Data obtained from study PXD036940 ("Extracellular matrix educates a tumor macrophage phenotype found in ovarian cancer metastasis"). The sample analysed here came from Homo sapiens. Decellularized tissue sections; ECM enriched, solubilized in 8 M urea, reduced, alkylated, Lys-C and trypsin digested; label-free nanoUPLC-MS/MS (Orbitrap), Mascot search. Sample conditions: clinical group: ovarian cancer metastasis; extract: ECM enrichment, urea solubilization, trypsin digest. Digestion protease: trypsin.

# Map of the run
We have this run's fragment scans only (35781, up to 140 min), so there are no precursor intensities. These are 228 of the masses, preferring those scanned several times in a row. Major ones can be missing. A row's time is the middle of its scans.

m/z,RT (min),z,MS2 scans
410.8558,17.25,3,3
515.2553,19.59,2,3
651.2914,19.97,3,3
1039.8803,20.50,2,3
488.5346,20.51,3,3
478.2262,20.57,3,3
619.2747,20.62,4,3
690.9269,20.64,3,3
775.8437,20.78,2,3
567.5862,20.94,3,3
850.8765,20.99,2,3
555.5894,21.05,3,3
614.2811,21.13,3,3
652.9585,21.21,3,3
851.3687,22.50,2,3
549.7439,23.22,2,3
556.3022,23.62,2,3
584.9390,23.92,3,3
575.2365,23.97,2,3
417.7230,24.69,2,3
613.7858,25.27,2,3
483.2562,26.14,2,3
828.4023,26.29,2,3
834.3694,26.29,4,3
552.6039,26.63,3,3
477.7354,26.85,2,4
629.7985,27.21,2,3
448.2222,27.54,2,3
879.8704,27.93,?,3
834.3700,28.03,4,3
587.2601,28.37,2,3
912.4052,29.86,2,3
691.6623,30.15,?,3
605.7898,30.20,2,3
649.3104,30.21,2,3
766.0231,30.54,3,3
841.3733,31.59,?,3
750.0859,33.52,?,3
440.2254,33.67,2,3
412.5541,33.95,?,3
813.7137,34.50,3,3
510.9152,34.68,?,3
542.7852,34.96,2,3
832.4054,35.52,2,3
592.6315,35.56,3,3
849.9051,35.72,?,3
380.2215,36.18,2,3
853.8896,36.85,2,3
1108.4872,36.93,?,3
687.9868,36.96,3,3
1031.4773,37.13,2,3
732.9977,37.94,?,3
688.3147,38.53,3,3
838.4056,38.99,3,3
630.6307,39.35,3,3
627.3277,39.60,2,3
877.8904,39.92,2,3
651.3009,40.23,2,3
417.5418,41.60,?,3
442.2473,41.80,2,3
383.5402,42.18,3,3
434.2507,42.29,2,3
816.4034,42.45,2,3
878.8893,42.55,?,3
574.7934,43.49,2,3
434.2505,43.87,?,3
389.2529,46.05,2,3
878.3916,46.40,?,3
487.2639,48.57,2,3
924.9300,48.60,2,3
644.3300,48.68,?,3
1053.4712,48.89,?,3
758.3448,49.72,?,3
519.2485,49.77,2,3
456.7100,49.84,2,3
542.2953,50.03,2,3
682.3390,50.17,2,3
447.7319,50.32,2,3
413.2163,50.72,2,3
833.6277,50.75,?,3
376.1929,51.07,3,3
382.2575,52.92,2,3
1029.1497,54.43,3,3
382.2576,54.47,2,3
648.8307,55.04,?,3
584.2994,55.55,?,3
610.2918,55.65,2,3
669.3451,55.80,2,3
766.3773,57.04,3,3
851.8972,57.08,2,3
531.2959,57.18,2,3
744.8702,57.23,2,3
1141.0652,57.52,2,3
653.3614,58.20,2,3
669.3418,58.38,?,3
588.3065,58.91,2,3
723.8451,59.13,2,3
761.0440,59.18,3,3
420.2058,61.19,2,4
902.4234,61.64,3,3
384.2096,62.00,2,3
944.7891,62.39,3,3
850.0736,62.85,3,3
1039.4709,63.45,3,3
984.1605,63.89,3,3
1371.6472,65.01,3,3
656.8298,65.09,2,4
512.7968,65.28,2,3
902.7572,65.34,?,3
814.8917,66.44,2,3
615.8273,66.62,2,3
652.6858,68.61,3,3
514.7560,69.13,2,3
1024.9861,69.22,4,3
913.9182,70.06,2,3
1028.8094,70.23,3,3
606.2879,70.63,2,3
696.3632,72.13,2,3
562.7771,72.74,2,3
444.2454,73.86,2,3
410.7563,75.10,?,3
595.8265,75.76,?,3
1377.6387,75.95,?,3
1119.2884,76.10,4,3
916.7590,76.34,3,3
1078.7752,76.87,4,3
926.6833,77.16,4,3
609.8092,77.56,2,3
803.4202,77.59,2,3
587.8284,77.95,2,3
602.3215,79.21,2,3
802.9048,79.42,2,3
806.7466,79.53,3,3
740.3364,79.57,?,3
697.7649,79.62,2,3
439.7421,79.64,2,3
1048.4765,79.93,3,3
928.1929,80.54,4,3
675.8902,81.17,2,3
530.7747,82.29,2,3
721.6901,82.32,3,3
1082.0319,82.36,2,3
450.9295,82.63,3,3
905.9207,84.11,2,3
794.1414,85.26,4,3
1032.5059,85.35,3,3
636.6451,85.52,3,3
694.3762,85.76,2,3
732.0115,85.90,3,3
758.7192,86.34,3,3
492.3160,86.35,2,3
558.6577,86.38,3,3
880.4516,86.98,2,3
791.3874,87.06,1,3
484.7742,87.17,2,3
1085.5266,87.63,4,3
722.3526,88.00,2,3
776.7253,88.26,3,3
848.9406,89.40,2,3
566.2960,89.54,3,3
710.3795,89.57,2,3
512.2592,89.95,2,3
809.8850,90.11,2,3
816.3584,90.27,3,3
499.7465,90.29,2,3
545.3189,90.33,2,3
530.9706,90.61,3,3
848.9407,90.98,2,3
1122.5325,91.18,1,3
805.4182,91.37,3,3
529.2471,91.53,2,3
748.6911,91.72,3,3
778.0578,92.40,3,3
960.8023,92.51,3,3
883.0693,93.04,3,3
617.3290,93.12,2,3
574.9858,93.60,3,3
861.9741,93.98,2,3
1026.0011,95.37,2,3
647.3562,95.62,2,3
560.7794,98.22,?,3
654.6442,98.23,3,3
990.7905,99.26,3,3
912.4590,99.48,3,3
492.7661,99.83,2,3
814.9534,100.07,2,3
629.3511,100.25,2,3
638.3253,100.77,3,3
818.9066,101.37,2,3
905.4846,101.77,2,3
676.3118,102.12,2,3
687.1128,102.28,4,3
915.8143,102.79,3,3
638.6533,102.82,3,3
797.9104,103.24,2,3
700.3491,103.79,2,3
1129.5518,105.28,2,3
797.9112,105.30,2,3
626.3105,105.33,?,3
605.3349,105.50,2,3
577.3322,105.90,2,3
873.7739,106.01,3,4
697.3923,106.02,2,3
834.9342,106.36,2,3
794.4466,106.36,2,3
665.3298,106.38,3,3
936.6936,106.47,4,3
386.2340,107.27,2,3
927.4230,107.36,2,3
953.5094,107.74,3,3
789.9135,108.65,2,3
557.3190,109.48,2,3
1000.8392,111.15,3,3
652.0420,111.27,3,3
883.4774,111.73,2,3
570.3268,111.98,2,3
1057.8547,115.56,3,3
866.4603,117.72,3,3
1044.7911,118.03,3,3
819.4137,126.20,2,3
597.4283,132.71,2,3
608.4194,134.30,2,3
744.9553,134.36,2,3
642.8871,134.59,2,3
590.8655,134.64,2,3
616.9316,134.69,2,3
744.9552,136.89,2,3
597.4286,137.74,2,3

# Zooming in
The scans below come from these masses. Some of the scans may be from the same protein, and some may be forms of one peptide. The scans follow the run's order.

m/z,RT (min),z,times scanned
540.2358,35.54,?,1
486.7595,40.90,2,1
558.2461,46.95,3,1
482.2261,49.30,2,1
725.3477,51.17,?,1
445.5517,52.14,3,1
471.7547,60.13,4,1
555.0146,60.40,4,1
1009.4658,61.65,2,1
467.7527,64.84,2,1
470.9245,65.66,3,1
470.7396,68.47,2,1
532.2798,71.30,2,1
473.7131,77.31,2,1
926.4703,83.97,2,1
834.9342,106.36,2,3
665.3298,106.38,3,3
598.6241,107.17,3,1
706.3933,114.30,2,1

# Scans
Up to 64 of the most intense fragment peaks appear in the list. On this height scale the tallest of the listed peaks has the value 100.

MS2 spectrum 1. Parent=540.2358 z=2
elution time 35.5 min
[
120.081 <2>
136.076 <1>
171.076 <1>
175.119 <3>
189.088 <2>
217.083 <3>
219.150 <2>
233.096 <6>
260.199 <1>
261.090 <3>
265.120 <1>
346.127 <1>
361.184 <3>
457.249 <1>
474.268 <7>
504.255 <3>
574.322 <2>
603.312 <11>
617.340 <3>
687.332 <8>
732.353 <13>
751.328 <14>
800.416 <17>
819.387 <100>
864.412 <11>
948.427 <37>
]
Interpreted peaks: 175.12 [y1 +R], 361.18 [y3 +AD], 474.27 [y4 +L], 603.31 [y5 +E], 732.35 [y6 +E], 819.39 [y7 +S], 948.43 [y8 +E], 261.09 [b2 +ME], 233.10 [a2], 189.09 [internal ES-CO], 217.08 [internal ES], 346.13 [internal ESE]
Best match: MESEELADR (confident)
Protein: Ectonucleoside triphosphate diphosphohydrolase 1 (ENTPD1, P49961)

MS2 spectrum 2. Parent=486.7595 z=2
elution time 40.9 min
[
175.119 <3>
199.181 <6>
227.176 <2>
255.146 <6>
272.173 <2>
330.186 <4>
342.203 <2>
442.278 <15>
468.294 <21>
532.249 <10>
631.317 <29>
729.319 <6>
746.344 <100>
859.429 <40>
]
Interpreted peaks: 175.12 [y1 +R], 532.25 [y4 +N[Deamidated]NQ], 631.32 [y5 +V], 746.34 [y6 +D], 859.43 [y7 +L], 227.18 [b2 +LL], 342.20 [b3 +D], 729.32 [y6-NH3], 199.18 [a2]
Best match: LLDVN[Deamidated]NQR (tentative) or LLDVNNQ[Deamidated]R (doubtful) or LLDVNN[Deamidated]QR (doubtful)
The peaks do not settle the modification site.
Protein: Agrin (AGRN, O00468)

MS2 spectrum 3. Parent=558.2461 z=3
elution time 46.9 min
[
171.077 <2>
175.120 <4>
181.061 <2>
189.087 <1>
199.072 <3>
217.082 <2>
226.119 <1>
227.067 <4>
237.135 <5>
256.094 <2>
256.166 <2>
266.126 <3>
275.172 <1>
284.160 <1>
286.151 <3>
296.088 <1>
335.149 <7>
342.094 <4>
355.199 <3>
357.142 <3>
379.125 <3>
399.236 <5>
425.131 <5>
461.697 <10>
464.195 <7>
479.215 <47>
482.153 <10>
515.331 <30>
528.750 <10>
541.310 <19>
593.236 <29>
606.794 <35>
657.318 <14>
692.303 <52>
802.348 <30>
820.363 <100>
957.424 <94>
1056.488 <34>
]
Interpreted peaks: 175.12 [y1 +R], 335.15 [y2 +C[Carbamidomethyl]], 464.20 [y3 +E], 593.24 [y4 +E], 692.30 [y5 +V], 820.36 [y6 +Q], 957.42 [y7 +H], 479.22 [y7 2+], 1056.49 [y8 +V], 528.75 [y8 2+], 606.79 [y10 2+ +GV], 657.32 [y11 2+ +T], 802.35 [y6-H2O], 227.07 [b2-H2O], 342.09 [b3-H2O], 217.08 [a2], 237.14 [internal VH], 256.17 [internal GVV], 266.13 [internal HQ]
Best match: EN[Deamidated]DTGVVHQVEEC[Carbamidomethyl]R (fairly confident)
Protein: Ectonucleoside triphosphate diphosphohydrolase 1 (ENTPD1, P49961)

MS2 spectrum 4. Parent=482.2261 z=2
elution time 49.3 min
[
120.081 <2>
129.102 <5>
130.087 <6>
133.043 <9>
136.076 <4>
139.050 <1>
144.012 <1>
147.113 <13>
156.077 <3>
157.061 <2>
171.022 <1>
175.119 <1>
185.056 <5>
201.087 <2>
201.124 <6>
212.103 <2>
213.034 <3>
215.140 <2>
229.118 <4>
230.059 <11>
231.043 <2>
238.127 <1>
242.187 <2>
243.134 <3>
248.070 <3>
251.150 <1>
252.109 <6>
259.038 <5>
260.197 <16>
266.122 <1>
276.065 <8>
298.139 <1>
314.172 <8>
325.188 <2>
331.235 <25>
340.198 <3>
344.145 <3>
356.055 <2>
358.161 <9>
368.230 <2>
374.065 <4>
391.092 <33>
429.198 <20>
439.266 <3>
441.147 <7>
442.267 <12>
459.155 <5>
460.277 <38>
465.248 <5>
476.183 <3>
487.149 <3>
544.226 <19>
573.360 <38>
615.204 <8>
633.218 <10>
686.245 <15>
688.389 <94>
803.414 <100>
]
Interpreted peaks: 147.11 [y1 +K], 260.20 [y2 +L], 331.24 [y3 +A], 460.28 [y4 +E], 573.36 [y5 +L], 688.39 [y6 +D], 803.41 [y7 +D], 276.07 [b2 +C[Carbamidomethyl]D], 391.09 [b3 +D], 633.22 [b5 +LE], 129.10 [y1-H2O], 130.09 [y1-NH3], 242.19 [y2-H2O], 442.27 [y4-H2O], 615.20 [b5-H2O], 686.25 [b6-H2O], 133.04 [a1], 248.07 [a2], 201.09 [internal EA], 201.12 [internal DL-CO], 215.14 [internal LE-CO], 229.12 [internal DL], 243.13 [internal LE], 314.17 [internal LEA], 344.15 [internal DDL], 358.16 [internal DLE], 429.20 [internal DLEA]
Best match: C[Carbamidomethyl]DDLEALK (confident)
Protein: Integrin beta-1 (ITGB1, P05556)

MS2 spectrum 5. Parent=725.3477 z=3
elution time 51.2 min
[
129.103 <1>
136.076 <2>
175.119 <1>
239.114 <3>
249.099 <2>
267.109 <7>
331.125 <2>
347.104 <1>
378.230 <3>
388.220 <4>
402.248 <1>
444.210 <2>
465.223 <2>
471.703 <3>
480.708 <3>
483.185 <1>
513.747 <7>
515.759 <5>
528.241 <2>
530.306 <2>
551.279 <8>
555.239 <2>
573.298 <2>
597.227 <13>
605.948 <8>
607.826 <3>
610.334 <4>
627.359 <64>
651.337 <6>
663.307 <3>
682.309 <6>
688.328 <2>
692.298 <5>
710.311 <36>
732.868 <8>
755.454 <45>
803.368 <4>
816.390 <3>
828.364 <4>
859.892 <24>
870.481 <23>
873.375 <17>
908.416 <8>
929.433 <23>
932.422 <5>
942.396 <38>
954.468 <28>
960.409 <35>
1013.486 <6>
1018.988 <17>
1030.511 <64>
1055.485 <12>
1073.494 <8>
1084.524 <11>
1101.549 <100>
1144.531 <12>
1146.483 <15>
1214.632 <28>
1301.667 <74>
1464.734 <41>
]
Interpreted peaks: 175.12 [y1 +R], 402.25 [y3 +QV], 530.31 [y4 +Q], 627.36 [y5 +P], 755.45 [y6 +K], 378.23 [y6 2+], 870.48 [y7 +D], 1030.51 [y8 +C[Carbamidomethyl]], 515.76 [y8 2+], 1101.55 [y9 +A], 551.28 [y9 2+], 1214.63 [y10 +I], 607.83 [y10 2+], 1301.67 [y11 +S], 651.34 [y11 2+], 1464.73 [y12 +Y], 732.87 [y12 2+], 954.47 [y16 2+], 1018.99 [y17 2+ +E], 267.11 [b2 +HE], 483.19 [b4 +SE], 597.23 [b5 +N], 710.31 [b6 +L], 873.38 [b7 +Y], 960.41 [b8 +S], 480.71 [b8 2+], 1073.49 [b9 +I], 1144.53 [b10 +A], 610.33 [y5-NH3], 1013.49 [y8-NH3], 1084.52 [y9-NH3], 249.10 [b2-H2O], 692.30 [b6-H2O], 942.40 [b8-H2O], 471.70 [b8-H2O 2+], 1055.49 [b9-H2O], 528.24 [b9-H2O 2+], 239.11 [a2], 331.13 [internal SEN], 347.10 [internal AC[Carbamidomethyl]D], 444.21 [internal SENL], 136.08 [imm(Y)]
Best match: HESENLYSIAC[Carbamidomethyl]DKPQQVR (confident)
Protein: Collagen alpha-2(VI) chain (COL6A2, P12110)

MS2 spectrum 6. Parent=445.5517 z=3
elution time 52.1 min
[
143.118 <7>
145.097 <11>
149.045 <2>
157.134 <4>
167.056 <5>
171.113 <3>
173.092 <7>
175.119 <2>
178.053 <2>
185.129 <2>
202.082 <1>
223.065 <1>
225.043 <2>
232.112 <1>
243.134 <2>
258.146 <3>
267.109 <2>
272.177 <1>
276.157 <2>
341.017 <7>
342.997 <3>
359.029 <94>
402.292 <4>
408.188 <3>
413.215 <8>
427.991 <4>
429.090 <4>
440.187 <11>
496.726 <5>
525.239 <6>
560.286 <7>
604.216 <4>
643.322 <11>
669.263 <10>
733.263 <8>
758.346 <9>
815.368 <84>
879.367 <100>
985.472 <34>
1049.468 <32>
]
Interpreted peaks: 276.16 [y2 +EK], 413.22 [y3 +H], 560.29 [y4 +F], 879.37 [y7 +GDM[Oxidation]], 440.19 [y7 2+], 496.73 [y8 2+ +I], 1049.47 [y9 +G], 525.24 [y9 2+], 173.09 [b2 +TA], 258.15 [y2-H2O], 643.32 [y5-CH4SO], 758.35 [y6-CH4SO], 815.37 [y7-CH4SO], 408.19 [y7-CH4SO 2+], 985.47 [y9-CH4SO], 145.10 [a2]
Best match: TAIGIGDM[Oxidation]FHEK (confident)
Protein: Collagen alpha-2(VI) chain (COL6A2, P12110)

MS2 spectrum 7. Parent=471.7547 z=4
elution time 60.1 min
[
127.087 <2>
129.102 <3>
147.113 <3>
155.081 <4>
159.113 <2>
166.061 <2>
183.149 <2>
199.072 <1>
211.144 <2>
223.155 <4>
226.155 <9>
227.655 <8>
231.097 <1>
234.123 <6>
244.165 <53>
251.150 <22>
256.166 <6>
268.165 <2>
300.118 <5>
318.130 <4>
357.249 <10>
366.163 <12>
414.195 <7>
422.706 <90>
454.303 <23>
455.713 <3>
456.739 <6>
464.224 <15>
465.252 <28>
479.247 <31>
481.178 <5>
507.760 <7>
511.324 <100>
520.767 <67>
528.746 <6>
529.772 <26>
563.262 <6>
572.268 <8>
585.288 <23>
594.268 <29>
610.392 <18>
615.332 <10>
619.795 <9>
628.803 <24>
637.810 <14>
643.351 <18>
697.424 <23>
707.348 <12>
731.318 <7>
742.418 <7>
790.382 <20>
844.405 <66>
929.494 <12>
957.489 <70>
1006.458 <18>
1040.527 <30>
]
Interpreted peaks: 147.11 [y1 +K], 244.17 [y2 +P], 357.25 [y3 +L], 454.30 [y4 +P], 227.66 [y4 2+], 511.32 [y5 +G], 256.17 [y5 2+], 610.39 [y6 +V], 697.42 [y7 +S], 251.15 [b2 +LH], 615.33 [b5 +INH], 844.41 [b7 +NN[Deamidated]], 422.71 [b7 2+], 957.49 [b8 +L], 479.25 [b8 2+], 529.77 [b9 2+ +T], 637.81 [b11 2+ +ES], 129.10 [y1-H2O], 226.16 [y2-H2O], 414.20 [b7-NH3 2+], 1040.53 [b9-H2O], 520.77 [b9-H2O 2+], 585.29 [b10-H2O 2+], 628.80 [b11-H2O 2+], 707.35 [b13-NH3 2+], 223.16 [a2], 929.49 [a8], 127.09 [internal GP-CO], 155.08 [internal GP], 183.15 [internal PL-CO], 211.14 [internal PL], 231.10 [internal TE], 268.17 [internal GPL], 300.12 [internal TES-H2O], 318.13 [internal TES], 481.18 [internal NHNN[Deamidated]]
Best match: LHINHNN[Deamidated]LTESVGPLPK (leaning) or LHINHN[Deamidated]NLTESVGPLPK (doubtful) or LHIN[Deamidated]HNNLTESVGPLPK (doubtful)
The peaks do not settle the modification site.
Protein: Lumican (LUM, P51884)

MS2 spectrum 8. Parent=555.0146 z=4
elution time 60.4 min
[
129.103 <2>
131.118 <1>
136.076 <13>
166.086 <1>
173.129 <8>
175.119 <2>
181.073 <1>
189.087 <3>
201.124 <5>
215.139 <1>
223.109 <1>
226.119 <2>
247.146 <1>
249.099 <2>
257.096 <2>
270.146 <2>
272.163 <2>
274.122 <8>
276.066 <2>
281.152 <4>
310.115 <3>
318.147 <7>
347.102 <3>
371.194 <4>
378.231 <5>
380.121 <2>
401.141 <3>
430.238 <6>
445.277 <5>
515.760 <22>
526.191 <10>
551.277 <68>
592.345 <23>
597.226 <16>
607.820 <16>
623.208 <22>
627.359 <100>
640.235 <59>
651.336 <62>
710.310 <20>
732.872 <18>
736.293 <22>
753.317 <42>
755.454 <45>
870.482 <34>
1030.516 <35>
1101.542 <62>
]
Compared with scan 5, the neutral mass is about 43.01 Da heavier. Recurring here: that scan's y7, y8, y8 2+, y9, y9 2+, y10 2+, y11 2+ and y12 2+. Moved by the same mass: scan 5's b2 to 310.12, b4 to 526.19, b5 to 640.24, b6 to 753.32.
Interpreted peaks: 175.12 [y1 +R], 627.36 [y5], 755.45 [y6 +K], 378.23 [y6 2+], 870.48 [y7 +D], 1030.52 [y8 +C[Carbamidomethyl]], 515.76 [y8 2+], 1101.54 [y9 +A], 551.28 [y9 2+], 607.82 [y10 2+ +I], 651.34 [y11 2+ +S], 732.87 [y12 2+ +Y], 181.07 [b1 +[Carbamyl]-H], 310.12 [b2 +E], 526.19 [b4 +SE], 640.24 [b5 +N], 753.32 [b6 +L], 623.21 [b5-NH3], 736.29 [b6-NH3], 173.13 [internal SI-CO], 201.12 [internal SI], 226.12 [internal PQ], 272.16 [internal SIA], 276.07 [internal C[Carbamidomethyl]D], 347.10 [internal AC[Carbamidomethyl]D], 136.08 [imm(Y)]
Best match: [Carbamyl]-HESENLYSIAC[Carbamidomethyl]DKPQQVR (fairly confident)
Protein: Collagen alpha-2(VI) chain (COL6A2, P12110)

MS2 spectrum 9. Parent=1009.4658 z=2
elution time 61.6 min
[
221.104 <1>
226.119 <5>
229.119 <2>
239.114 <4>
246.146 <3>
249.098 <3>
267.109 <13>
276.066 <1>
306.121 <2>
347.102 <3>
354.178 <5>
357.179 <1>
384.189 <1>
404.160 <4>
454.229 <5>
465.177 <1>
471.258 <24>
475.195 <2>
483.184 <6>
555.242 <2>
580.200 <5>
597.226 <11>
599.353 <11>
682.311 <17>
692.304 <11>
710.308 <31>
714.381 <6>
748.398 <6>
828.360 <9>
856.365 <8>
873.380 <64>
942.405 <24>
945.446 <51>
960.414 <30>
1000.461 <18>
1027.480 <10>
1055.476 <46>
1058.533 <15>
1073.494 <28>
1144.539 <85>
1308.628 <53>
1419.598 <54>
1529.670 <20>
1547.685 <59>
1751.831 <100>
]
Relative to scan 5, this peptide measures about 156.10 Da lighter. Recurring here: that scan's b2, b4, b5, b6, b7, b8, b9 and b10. Moved by the same mass: that scan's y3 to 246.15 (y2 here), y5 to 471.26 (y4 here), y6 to 599.35 (y5 here), y7 to 714.38 (y6 here), y9 to 945.45 (y8 here).
Interpreted peaks: 246.15 [y2 +QV], 471.26 [y4 +PQ], 599.35 [y5 +K], 714.38 [y6 +D], 945.45 [y8 +AC[Carbamidomethyl]], 1058.53 [y9 +I], 1308.63 [y11 +YS], 1751.83 [y15], 267.11 [b2 +HE], 483.18 [b4 +SE], 597.23 [b5 +N], 710.31 [b6 +L], 873.38 [b7 +Y], 960.41 [b8 +S], 1073.49 [b9 +I], 1144.54 [b10 +A], 1419.60 [b12 +C[Carbamidomethyl]D], 1547.69 [b13 +K], 229.12 [y2-NH3], 357.18 [y3-NH3], 454.23 [y4-NH3], 249.10 [b2-H2O], 465.18 [b4-H2O], 580.20 [b5-NH3], 692.30 [b6-H2O], 942.41 [b8-H2O], 1055.48 [b9-H2O], 1529.67 [b13-H2O], 239.11 [a2], 1000.46 [parent-H2O 2+], 226.12 [internal PQ], 276.07 [internal C[Carbamidomethyl]D], 347.10 [internal AC[Carbamidomethyl]D], 354.18 [internal PQQ], 404.16 [internal C[Carbamidomethyl]DK], 475.20 [internal AC[Carbamidomethyl]DK]
Best match: HESENLYSIAC[Carbamidomethyl]DKPQQV (confident)
Protein: Collagen alpha-2(VI) chain (COL6A2, P12110)

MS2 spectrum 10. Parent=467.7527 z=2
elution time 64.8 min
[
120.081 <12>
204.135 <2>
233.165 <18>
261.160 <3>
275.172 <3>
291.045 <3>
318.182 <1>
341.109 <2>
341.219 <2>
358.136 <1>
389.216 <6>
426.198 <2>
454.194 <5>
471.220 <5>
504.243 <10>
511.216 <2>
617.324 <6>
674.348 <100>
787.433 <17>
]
Interpreted peaks: 204.14 [y2 +GK], 275.17 [y3 +A], 389.22 [y4 +N], 504.24 [y5 +D], 617.32 [y6 +L], 674.35 [y7 +G], 787.43 [y8 +L], 261.16 [b2 +FL], 318.18 [b3 +G], 233.17 [a2], 358.14 [internal DNAG], 120.08 [imm(F)]
Best match: FLGLDNAGK (confident)
Protein: Small COPII coat GTPase SAR1A (SAR1A, Q9NR31) (or a close relative)

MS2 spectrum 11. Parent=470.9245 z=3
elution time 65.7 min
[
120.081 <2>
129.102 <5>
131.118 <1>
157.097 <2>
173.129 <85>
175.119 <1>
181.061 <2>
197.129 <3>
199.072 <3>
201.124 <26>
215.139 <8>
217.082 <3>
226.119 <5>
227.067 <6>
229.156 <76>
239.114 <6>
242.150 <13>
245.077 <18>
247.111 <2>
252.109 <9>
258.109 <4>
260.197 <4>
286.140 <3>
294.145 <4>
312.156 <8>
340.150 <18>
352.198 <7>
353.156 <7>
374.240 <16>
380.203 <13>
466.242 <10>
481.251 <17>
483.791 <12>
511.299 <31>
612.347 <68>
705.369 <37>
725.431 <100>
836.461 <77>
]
Interpreted peaks: 260.20 [y2 +KI], 374.24 [y3 +N], 511.30 [y4 +H], 612.35 [y5 +T], 725.43 [y6 +L], 483.79 [y8 2+ +LQ], 201.12 [b2 +SL], 836.46 [y7-NH3], 312.16 [b3-H2O], 173.13 [a2], 197.13 [internal LT-H2O], 215.14 [internal LT], 217.08 [internal ED-CO], 227.07 [internal ED-H2O], 239.11 [internal TH], 242.15 [internal LQ], 245.08 [internal ED], 252.11 [internal HN], 352.20 [internal LTH], 353.16 [internal THN], 380.20 [internal HNK], 466.24 [internal LTHN], 481.25 [internal THNK]
Best match: SLEDLQLTHNKI (confident)
Protein: Lumican (LUM, P51884)

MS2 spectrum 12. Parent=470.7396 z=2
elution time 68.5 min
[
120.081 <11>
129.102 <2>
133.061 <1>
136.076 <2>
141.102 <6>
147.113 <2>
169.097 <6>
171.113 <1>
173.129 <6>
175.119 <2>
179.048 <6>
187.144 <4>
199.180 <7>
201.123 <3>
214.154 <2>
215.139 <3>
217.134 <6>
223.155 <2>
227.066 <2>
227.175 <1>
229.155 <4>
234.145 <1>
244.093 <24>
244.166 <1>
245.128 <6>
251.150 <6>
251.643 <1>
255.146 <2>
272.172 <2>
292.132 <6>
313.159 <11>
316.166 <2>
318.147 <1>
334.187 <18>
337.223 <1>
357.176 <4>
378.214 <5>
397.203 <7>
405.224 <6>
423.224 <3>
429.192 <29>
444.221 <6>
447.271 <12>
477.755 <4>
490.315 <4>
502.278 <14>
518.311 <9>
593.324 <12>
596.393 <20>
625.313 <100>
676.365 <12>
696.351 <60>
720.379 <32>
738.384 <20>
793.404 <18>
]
Interpreted peaks: 179.05 [y1 +C[Carbamidomethyl]], 292.13 [y2 +I], 429.19 [y3 +H], 625.31 [y5 +PV], 313.16 [y5 2+], 696.35 [y6 +A], 793.40 [y7 +P], 397.20 [y7 2+], 245.13 [b2 +FP], 316.17 [b3 +A], 217.13 [a2], 141.10 [internal PA-CO], 169.10 [internal PA], 223.16 [internal HI-CO], 251.15 [internal HI], 334.19 [internal PVH], 405.22 [internal APVH], 447.27 [internal PVHI], 502.28 [internal PAPVH], 120.08 [imm(F)]
Best match: FPAPVHIC[Carbamidomethyl] (confident)
Protein: Serum amyloid P-component (APCS, P02743)

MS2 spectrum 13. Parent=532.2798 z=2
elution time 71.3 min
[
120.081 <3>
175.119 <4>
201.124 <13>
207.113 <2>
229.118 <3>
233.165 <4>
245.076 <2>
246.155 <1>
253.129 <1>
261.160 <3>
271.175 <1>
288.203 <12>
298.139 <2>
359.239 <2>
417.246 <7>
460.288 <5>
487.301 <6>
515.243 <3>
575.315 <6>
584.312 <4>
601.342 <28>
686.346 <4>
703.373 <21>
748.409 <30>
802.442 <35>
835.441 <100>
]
Interpreted peaks: 175.12 [y1 +R], 246.16 [y2 +A], 359.24 [y3 +I], 487.30 [y4 +Q], 601.34 [y5 +N], 748.41 [y6 +F], 835.44 [y7 +S], 229.12 [b2 +DL], 584.31 [y5-NH3], 298.14 [b3-H2O], 201.12 [a2], 120.08 [imm(F)]
Best match: DLSFNQIAR (confident)
Protein: Lumican (LUM, P51884)

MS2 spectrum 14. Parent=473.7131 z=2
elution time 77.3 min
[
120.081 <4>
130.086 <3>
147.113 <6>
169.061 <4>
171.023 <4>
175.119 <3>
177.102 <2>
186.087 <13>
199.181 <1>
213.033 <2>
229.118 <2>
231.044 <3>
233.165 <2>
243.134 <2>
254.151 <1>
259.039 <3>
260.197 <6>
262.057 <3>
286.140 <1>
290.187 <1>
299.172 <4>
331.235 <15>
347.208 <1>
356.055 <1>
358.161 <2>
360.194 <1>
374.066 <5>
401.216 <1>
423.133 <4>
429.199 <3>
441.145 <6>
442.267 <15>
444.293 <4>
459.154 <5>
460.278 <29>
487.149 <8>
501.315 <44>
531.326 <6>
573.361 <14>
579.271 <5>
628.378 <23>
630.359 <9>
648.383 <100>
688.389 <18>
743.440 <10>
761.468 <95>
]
Relative to scan 4, this peptide measures about 17.03 Da lighter. Shared peaks include scan 4's y1, y2, y3, y4, y5 and y6. Shifted by that mass: scan 4's b2 to 259.04, b3 to 374.07.
Interpreted peaks: 147.11 [y1 +K], 260.20 [y2 +L], 331.24 [y3 +A], 460.28 [y4 +E], 573.36 [y5 +L], 688.39 [y6 +D], 259.04 [b2 +C[Pyro-carbamidomethyl]D], 374.07 [b3 +D], 487.15 [b4 +L], 130.09 [y1-NH3], 442.27 [y4-H2O], 356.06 [b3-H2O], 231.04 [a2], 459.15 [a4], 358.16 [internal DLE], 429.20 [internal DLEA]
Best match: C[Pyro-carbamidomethyl]DDLEALK (leaning)
Protein: Integrin beta-1 (ITGB1, P05556), if the peptide is right

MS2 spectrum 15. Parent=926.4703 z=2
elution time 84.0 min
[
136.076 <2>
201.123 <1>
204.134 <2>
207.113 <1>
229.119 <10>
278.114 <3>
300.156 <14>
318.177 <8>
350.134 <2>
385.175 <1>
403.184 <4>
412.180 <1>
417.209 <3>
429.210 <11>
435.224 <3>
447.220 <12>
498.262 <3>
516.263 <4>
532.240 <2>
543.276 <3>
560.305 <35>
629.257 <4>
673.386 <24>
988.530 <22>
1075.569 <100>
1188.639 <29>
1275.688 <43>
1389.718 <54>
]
Interpreted peaks: 204.13 [y2 +GK], 318.18 [y3 +N], 447.22 [y4 +E], 560.31 [y5 +L], 673.39 [y6 +I], 988.53 [y9 +SEV], 1075.57 [y10 +S], 1188.64 [y11 +L], 1275.69 [y12 +S], 1389.72 [y13 +N], 229.12 [b2 +ID], 300.16 [b3 +A], 429.21 [y4-H2O], 543.28 [y5-NH3], 201.12 [a2], 278.11 [internal YN], 350.13 [internal DAY], 403.18 [internal SSEV], 136.08 [imm(Y)]
Best match: IDAYNSLSSEVILENGK (confident)
Protein: Integrin beta-1 (ITGB1, P05556)

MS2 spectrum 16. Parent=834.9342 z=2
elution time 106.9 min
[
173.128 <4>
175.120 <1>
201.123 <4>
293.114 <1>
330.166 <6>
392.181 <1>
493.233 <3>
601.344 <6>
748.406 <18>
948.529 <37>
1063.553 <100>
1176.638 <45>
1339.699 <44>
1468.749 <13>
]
Against scan 13, this peptide measures about 605.31 Da heavier. The peaks in common include that scan's y1, y5 and y6.
Interpreted peaks: 175.12 [y1 +R], 601.34 [y5], 748.41 [y6 +F], 948.53 [y8 +LS], 1063.55 [y9 +D], 1176.64 [y10 +L], 1339.70 [y11 +Y], 1468.75 [y12 +E], 201.12 [b2 +SL], 330.17 [b3 +E], 493.23 [b4 +Y], 173.13 [a2], 293.11 [internal EY], 392.18 [internal YLD]
Best match: SLEYLDLSFNQIAR (confident)
Protein: Lumican (LUM, P51884)

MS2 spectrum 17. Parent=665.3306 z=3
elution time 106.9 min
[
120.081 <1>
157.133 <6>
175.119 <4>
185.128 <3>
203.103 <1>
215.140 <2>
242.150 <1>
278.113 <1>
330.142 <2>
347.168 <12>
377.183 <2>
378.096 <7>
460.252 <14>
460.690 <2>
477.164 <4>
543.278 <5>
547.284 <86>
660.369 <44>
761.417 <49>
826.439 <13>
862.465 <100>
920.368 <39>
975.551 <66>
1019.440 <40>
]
Interpreted peaks: 175.12 [y1 +R], 347.17 [y3 +GD], 460.25 [y4 +L], 547.28 [y5 +S], 660.37 [y6 +L], 761.42 [y7 +T], 862.47 [y8 +T], 975.55 [y9 +L], 185.13 [b2 +AL], 242.15 [b3 +G], 543.28 [b6 +SDV], 920.37 [b9 +DM[Oxidation]D], 1019.44 [b10 +V], 330.14 [y3-NH3], 157.13 [a2], 203.10 [internal TT], 215.14 [internal LT], 378.10 [internal DM[Oxidation]D], 477.16 [internal DVDM[Oxidation]]
Best match: ALGSDVDM[Oxidation]DVLTTLSLGDR (confident)
Protein: Collagen alpha-2(VI) chain (COL6A2, P12110)

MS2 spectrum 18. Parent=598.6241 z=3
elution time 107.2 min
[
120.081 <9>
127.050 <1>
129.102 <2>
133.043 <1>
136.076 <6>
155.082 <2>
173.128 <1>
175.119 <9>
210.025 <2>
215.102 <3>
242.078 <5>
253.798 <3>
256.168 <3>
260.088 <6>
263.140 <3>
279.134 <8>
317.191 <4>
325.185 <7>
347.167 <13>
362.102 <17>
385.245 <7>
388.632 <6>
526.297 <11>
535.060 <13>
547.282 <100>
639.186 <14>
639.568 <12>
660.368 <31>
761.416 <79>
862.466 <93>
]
Against scan 17, the neutral mass is about 200.12 Da lighter. Shared peaks include that scan's y1, y3, y5, y6, y7 and y8.
Interpreted peaks: 175.12 [y1 +R], 347.17 [y3 +GD], 547.28 [y5 +SL], 660.37 [y6 +L], 761.42 [y7 +T], 862.47 [y8 +T], 260.09 [b3 +GSD], 127.05 [b2-H2O], 242.08 [b3-H2O], 215.10 [internal DV], 362.10 [internal DMD]
Best match: GSDVDMDVLTTLSLGDR (fairly confident)
Protein: Collagen alpha-2(VI) chain (COL6A2, P12110)

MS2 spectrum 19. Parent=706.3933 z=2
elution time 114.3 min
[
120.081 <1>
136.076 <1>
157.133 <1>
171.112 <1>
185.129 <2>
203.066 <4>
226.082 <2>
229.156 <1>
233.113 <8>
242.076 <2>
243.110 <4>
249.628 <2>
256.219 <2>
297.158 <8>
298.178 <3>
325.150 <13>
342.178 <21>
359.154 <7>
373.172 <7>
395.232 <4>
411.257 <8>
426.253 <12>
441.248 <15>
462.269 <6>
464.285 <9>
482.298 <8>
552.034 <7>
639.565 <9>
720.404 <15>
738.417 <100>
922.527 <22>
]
Interpreted peaks: 233.11 [y2 +DV], 243.11 [b2 +QN], 342.18 [b3 +V], 441.25 [b4 +V], 738.42 [b7 +PTV], 359.15 [y4-H2O], 226.08 [b2-NH3], 325.15 [b3-NH3], 720.40 [b7-H2O], 157.13 [internal LA-CO], 171.11 [internal LG], 185.13 [internal LA], 203.07 [internal SD], 298.18 [internal VPT], 373.17 [internal LGSD], 482.30 [internal PTVLA]
Best match: QNVVPTVLALGSDV (fairly confident)
Protein: Collagen alpha-2(VI) chain (COL6A2, P12110)

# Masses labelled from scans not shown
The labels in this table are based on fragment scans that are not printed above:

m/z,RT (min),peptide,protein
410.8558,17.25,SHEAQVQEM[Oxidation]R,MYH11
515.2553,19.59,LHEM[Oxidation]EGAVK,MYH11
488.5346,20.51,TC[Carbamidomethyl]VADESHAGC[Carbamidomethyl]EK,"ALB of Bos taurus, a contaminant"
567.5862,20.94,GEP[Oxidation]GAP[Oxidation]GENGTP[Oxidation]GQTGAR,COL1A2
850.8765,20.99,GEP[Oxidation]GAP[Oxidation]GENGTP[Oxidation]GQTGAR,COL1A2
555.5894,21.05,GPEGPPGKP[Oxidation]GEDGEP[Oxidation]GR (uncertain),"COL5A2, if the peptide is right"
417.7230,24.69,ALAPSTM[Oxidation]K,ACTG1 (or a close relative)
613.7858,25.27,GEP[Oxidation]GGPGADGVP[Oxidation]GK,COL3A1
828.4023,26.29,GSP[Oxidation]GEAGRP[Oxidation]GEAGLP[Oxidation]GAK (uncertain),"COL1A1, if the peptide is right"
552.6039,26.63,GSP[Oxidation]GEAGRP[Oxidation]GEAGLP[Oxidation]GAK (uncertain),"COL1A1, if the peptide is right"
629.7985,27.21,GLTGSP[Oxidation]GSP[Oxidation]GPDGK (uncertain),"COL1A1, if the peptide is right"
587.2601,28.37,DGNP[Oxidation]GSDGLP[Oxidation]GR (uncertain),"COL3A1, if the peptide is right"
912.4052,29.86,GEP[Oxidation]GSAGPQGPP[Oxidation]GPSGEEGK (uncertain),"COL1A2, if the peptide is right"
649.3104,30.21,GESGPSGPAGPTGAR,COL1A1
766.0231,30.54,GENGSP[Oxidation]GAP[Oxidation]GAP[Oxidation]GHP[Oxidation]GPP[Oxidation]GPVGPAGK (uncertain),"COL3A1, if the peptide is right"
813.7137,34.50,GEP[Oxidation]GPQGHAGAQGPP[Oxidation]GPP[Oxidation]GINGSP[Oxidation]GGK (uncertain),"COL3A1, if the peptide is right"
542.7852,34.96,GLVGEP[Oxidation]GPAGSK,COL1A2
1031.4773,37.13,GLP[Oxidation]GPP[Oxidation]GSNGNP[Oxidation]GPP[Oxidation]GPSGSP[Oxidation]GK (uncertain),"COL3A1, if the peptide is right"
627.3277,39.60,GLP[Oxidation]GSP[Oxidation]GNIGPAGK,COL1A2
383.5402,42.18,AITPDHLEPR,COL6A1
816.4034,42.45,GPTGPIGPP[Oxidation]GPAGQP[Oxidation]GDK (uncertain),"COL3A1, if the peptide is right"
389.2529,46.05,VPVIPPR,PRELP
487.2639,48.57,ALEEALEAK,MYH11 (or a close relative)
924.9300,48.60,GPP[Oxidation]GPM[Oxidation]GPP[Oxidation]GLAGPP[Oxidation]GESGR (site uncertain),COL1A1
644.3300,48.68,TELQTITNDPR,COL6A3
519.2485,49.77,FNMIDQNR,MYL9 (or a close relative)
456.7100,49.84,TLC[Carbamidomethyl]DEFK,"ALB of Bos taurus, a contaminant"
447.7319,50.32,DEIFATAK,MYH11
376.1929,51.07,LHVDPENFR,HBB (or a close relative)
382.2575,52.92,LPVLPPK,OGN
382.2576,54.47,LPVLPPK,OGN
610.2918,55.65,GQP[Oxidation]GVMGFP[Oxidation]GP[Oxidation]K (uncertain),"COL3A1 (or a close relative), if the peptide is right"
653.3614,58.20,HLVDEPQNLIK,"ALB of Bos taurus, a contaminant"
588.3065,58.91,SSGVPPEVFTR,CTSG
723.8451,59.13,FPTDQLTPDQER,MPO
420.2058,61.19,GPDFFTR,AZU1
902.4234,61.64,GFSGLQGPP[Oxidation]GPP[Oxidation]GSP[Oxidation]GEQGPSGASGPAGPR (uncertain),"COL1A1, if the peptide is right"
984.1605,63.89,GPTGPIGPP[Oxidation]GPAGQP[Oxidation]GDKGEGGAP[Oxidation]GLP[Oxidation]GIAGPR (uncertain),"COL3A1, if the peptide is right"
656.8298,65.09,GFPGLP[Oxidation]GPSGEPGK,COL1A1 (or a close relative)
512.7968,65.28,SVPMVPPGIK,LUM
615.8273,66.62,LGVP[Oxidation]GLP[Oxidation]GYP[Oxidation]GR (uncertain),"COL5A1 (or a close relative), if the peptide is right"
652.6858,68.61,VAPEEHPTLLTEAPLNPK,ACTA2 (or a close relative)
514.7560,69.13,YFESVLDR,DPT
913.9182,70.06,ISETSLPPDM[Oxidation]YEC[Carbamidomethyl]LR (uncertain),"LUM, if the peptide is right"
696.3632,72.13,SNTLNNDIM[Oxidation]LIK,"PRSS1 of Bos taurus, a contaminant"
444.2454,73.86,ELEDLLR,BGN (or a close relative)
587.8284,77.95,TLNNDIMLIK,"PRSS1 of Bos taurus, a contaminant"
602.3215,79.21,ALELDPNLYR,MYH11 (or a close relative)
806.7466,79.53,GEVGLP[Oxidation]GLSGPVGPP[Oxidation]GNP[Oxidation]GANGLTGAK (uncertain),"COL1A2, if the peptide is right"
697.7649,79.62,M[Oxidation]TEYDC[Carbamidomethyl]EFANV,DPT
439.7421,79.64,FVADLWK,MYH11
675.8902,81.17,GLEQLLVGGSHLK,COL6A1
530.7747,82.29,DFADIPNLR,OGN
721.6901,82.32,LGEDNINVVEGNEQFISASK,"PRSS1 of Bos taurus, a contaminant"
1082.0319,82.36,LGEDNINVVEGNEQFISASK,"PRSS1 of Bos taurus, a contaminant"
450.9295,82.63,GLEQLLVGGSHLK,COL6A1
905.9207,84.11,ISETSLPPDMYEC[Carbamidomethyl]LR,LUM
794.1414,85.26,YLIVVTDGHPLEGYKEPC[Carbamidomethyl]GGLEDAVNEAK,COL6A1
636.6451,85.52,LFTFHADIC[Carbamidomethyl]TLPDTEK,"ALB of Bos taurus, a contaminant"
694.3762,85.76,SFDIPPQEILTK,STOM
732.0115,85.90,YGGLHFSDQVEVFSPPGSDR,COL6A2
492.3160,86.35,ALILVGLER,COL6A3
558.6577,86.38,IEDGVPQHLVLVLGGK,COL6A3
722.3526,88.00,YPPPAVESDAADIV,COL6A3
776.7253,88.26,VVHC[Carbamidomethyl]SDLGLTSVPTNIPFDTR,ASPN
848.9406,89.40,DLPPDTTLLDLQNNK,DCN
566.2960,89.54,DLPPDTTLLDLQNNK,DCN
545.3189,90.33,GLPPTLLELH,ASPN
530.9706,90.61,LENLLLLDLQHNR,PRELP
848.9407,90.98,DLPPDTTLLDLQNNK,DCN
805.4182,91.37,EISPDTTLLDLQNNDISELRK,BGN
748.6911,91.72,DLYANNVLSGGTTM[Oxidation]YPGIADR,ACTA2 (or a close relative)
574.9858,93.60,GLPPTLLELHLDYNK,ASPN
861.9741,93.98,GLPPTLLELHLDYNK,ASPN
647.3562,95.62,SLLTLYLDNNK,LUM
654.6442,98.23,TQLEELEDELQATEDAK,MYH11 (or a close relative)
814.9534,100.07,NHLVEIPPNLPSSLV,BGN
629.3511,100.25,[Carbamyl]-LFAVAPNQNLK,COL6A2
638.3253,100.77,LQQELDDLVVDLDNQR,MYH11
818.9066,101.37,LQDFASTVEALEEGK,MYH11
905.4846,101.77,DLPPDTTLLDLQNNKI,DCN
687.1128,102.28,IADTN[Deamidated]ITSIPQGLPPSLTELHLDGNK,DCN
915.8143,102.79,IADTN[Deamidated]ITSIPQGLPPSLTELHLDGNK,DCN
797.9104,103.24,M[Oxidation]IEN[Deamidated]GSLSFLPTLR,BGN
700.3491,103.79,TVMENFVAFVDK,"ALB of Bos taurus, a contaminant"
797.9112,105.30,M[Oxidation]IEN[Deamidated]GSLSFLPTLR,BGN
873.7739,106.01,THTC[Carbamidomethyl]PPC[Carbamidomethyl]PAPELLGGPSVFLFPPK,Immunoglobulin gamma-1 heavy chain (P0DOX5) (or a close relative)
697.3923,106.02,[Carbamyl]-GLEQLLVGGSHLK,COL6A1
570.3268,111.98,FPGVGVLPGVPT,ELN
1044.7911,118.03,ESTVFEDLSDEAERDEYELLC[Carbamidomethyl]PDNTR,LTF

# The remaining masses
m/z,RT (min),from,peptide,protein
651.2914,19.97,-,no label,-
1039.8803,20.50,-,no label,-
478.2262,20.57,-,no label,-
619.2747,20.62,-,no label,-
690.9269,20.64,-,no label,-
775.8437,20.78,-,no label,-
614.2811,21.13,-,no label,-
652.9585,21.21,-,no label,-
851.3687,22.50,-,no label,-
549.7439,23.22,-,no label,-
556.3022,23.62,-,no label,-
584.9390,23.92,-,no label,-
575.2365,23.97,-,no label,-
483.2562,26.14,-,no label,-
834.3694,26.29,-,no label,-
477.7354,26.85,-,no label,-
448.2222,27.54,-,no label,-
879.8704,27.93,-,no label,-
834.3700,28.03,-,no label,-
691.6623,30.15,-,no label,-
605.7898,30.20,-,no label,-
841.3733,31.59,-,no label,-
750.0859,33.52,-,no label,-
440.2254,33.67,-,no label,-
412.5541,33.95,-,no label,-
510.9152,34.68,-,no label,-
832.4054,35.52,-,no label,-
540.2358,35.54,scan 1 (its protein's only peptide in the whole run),MESEELADR,ENTPD1 (rests on one peptide)
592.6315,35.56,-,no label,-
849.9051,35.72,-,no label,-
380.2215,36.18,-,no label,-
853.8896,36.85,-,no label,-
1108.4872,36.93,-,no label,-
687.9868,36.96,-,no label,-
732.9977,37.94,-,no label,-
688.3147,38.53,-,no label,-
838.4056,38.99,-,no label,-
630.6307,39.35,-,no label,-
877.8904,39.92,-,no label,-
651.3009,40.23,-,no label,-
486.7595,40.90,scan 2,LLDVN[Deamidated]NQR (site uncertain),AGRN
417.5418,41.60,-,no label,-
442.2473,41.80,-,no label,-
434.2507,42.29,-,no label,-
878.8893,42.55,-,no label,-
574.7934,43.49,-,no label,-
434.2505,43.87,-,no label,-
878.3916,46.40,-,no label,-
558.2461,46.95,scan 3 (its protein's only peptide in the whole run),EN[Deamidated]DTGVVHQVEEC[Carbamidomethyl]R,ENTPD1 (rests on one peptide)
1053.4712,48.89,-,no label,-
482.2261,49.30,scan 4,C[Carbamidomethyl]DDLEALK,ITGB1
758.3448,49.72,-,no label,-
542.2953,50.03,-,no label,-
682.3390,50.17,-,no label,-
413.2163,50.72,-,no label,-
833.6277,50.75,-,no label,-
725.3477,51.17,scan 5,HESENLYSIAC[Carbamidomethyl]DKPQQVR,COL6A2
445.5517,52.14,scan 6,TAIGIGDM[Oxidation]FHEK,COL6A2
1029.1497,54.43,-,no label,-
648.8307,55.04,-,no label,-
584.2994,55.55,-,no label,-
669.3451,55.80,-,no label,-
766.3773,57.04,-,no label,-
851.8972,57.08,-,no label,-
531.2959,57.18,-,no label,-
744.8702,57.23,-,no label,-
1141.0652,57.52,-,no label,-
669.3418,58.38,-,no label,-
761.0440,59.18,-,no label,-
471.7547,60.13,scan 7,LHINHNN[Deamidated]LTESVGPLPK (site uncertain),LUM
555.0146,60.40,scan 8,[Carbamyl]-HESENLYSIAC[Carbamidomethyl]DKPQQVR,COL6A2
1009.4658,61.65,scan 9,HESENLYSIAC[Carbamidomethyl]DKPQQV,COL6A2
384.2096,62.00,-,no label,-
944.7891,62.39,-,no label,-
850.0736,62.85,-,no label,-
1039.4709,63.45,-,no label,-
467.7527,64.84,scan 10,FLGLDNAGK,SAR1A (or a close relative)
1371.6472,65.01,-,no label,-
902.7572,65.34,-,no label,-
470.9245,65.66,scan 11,SLEDLQLTHNKI,LUM
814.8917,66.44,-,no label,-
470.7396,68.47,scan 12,FPAPVHIC[Carbamidomethyl],APCS
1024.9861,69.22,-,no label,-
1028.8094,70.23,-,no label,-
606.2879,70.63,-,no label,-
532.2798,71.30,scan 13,DLSFNQIAR,LUM
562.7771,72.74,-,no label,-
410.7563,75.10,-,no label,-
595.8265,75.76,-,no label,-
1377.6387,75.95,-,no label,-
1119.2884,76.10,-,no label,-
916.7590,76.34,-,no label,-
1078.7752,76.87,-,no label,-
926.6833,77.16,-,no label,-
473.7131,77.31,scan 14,C[Pyro-carbamidomethyl]DDLEALK (uncertain),"ITGB1, if the peptide is right"
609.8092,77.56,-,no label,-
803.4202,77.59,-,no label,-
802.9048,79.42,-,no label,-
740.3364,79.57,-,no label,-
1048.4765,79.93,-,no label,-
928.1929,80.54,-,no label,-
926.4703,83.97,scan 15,IDAYNSLSSEVILENGK,ITGB1
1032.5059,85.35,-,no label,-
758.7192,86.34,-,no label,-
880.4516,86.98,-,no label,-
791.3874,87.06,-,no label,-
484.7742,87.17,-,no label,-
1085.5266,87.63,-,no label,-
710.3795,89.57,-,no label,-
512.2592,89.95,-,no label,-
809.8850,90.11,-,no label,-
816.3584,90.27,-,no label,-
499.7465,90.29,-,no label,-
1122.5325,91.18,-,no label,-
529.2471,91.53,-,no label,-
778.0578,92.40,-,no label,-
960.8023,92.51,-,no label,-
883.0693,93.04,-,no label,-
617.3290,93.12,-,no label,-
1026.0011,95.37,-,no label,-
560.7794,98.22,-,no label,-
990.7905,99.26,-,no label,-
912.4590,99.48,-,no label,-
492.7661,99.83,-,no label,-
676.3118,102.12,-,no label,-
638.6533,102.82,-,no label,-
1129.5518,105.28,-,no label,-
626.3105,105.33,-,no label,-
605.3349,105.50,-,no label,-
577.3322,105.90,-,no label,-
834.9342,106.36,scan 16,SLEYLDLSFNQIAR,LUM
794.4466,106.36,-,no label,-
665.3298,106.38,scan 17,ALGSDVDM[Oxidation]DVLTTLSLGDR,COL6A2
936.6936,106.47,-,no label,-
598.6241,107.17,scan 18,GSDVDMDVLTTLSLGDR,COL6A2
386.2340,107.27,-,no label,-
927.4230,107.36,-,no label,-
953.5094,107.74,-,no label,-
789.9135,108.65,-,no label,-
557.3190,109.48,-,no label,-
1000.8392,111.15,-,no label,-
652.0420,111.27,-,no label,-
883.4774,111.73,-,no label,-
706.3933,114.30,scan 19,QNVVPTVLALGSDV,COL6A2
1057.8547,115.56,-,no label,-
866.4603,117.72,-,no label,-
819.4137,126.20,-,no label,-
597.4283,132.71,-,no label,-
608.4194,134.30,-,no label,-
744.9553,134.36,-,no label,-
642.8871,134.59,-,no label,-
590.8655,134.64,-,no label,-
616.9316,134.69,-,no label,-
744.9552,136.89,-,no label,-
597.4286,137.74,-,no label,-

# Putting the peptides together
- Scans 1 and 3: 2 peptides of Ectonucleoside triphosphate diphosphohydrolase 1 (ENTPD1, P49961). These scans cover residues 72-85 and 139-147 of its 510 residues.
- Scans 4 and 15: 2 peptides of Integrin beta-1 (ITGB1, P05556). These scans cover residues 64-71 and 372-388 of its 798 residues. Scan 14 may belong here too.
- Scans 5, 6, 8, 9, 17, 18 and 19: 6 peptides of Collagen alpha-2(VI) chain (COL6A2, P12110). These scans cover residues 755-784 and 967-993 of its 1019 residues.
- Scans 7, 11, 13 and 16: 4 peptides of Lumican (LUM, P51884). These scans cover residues 121-149 and 185-198 of its 338 residues.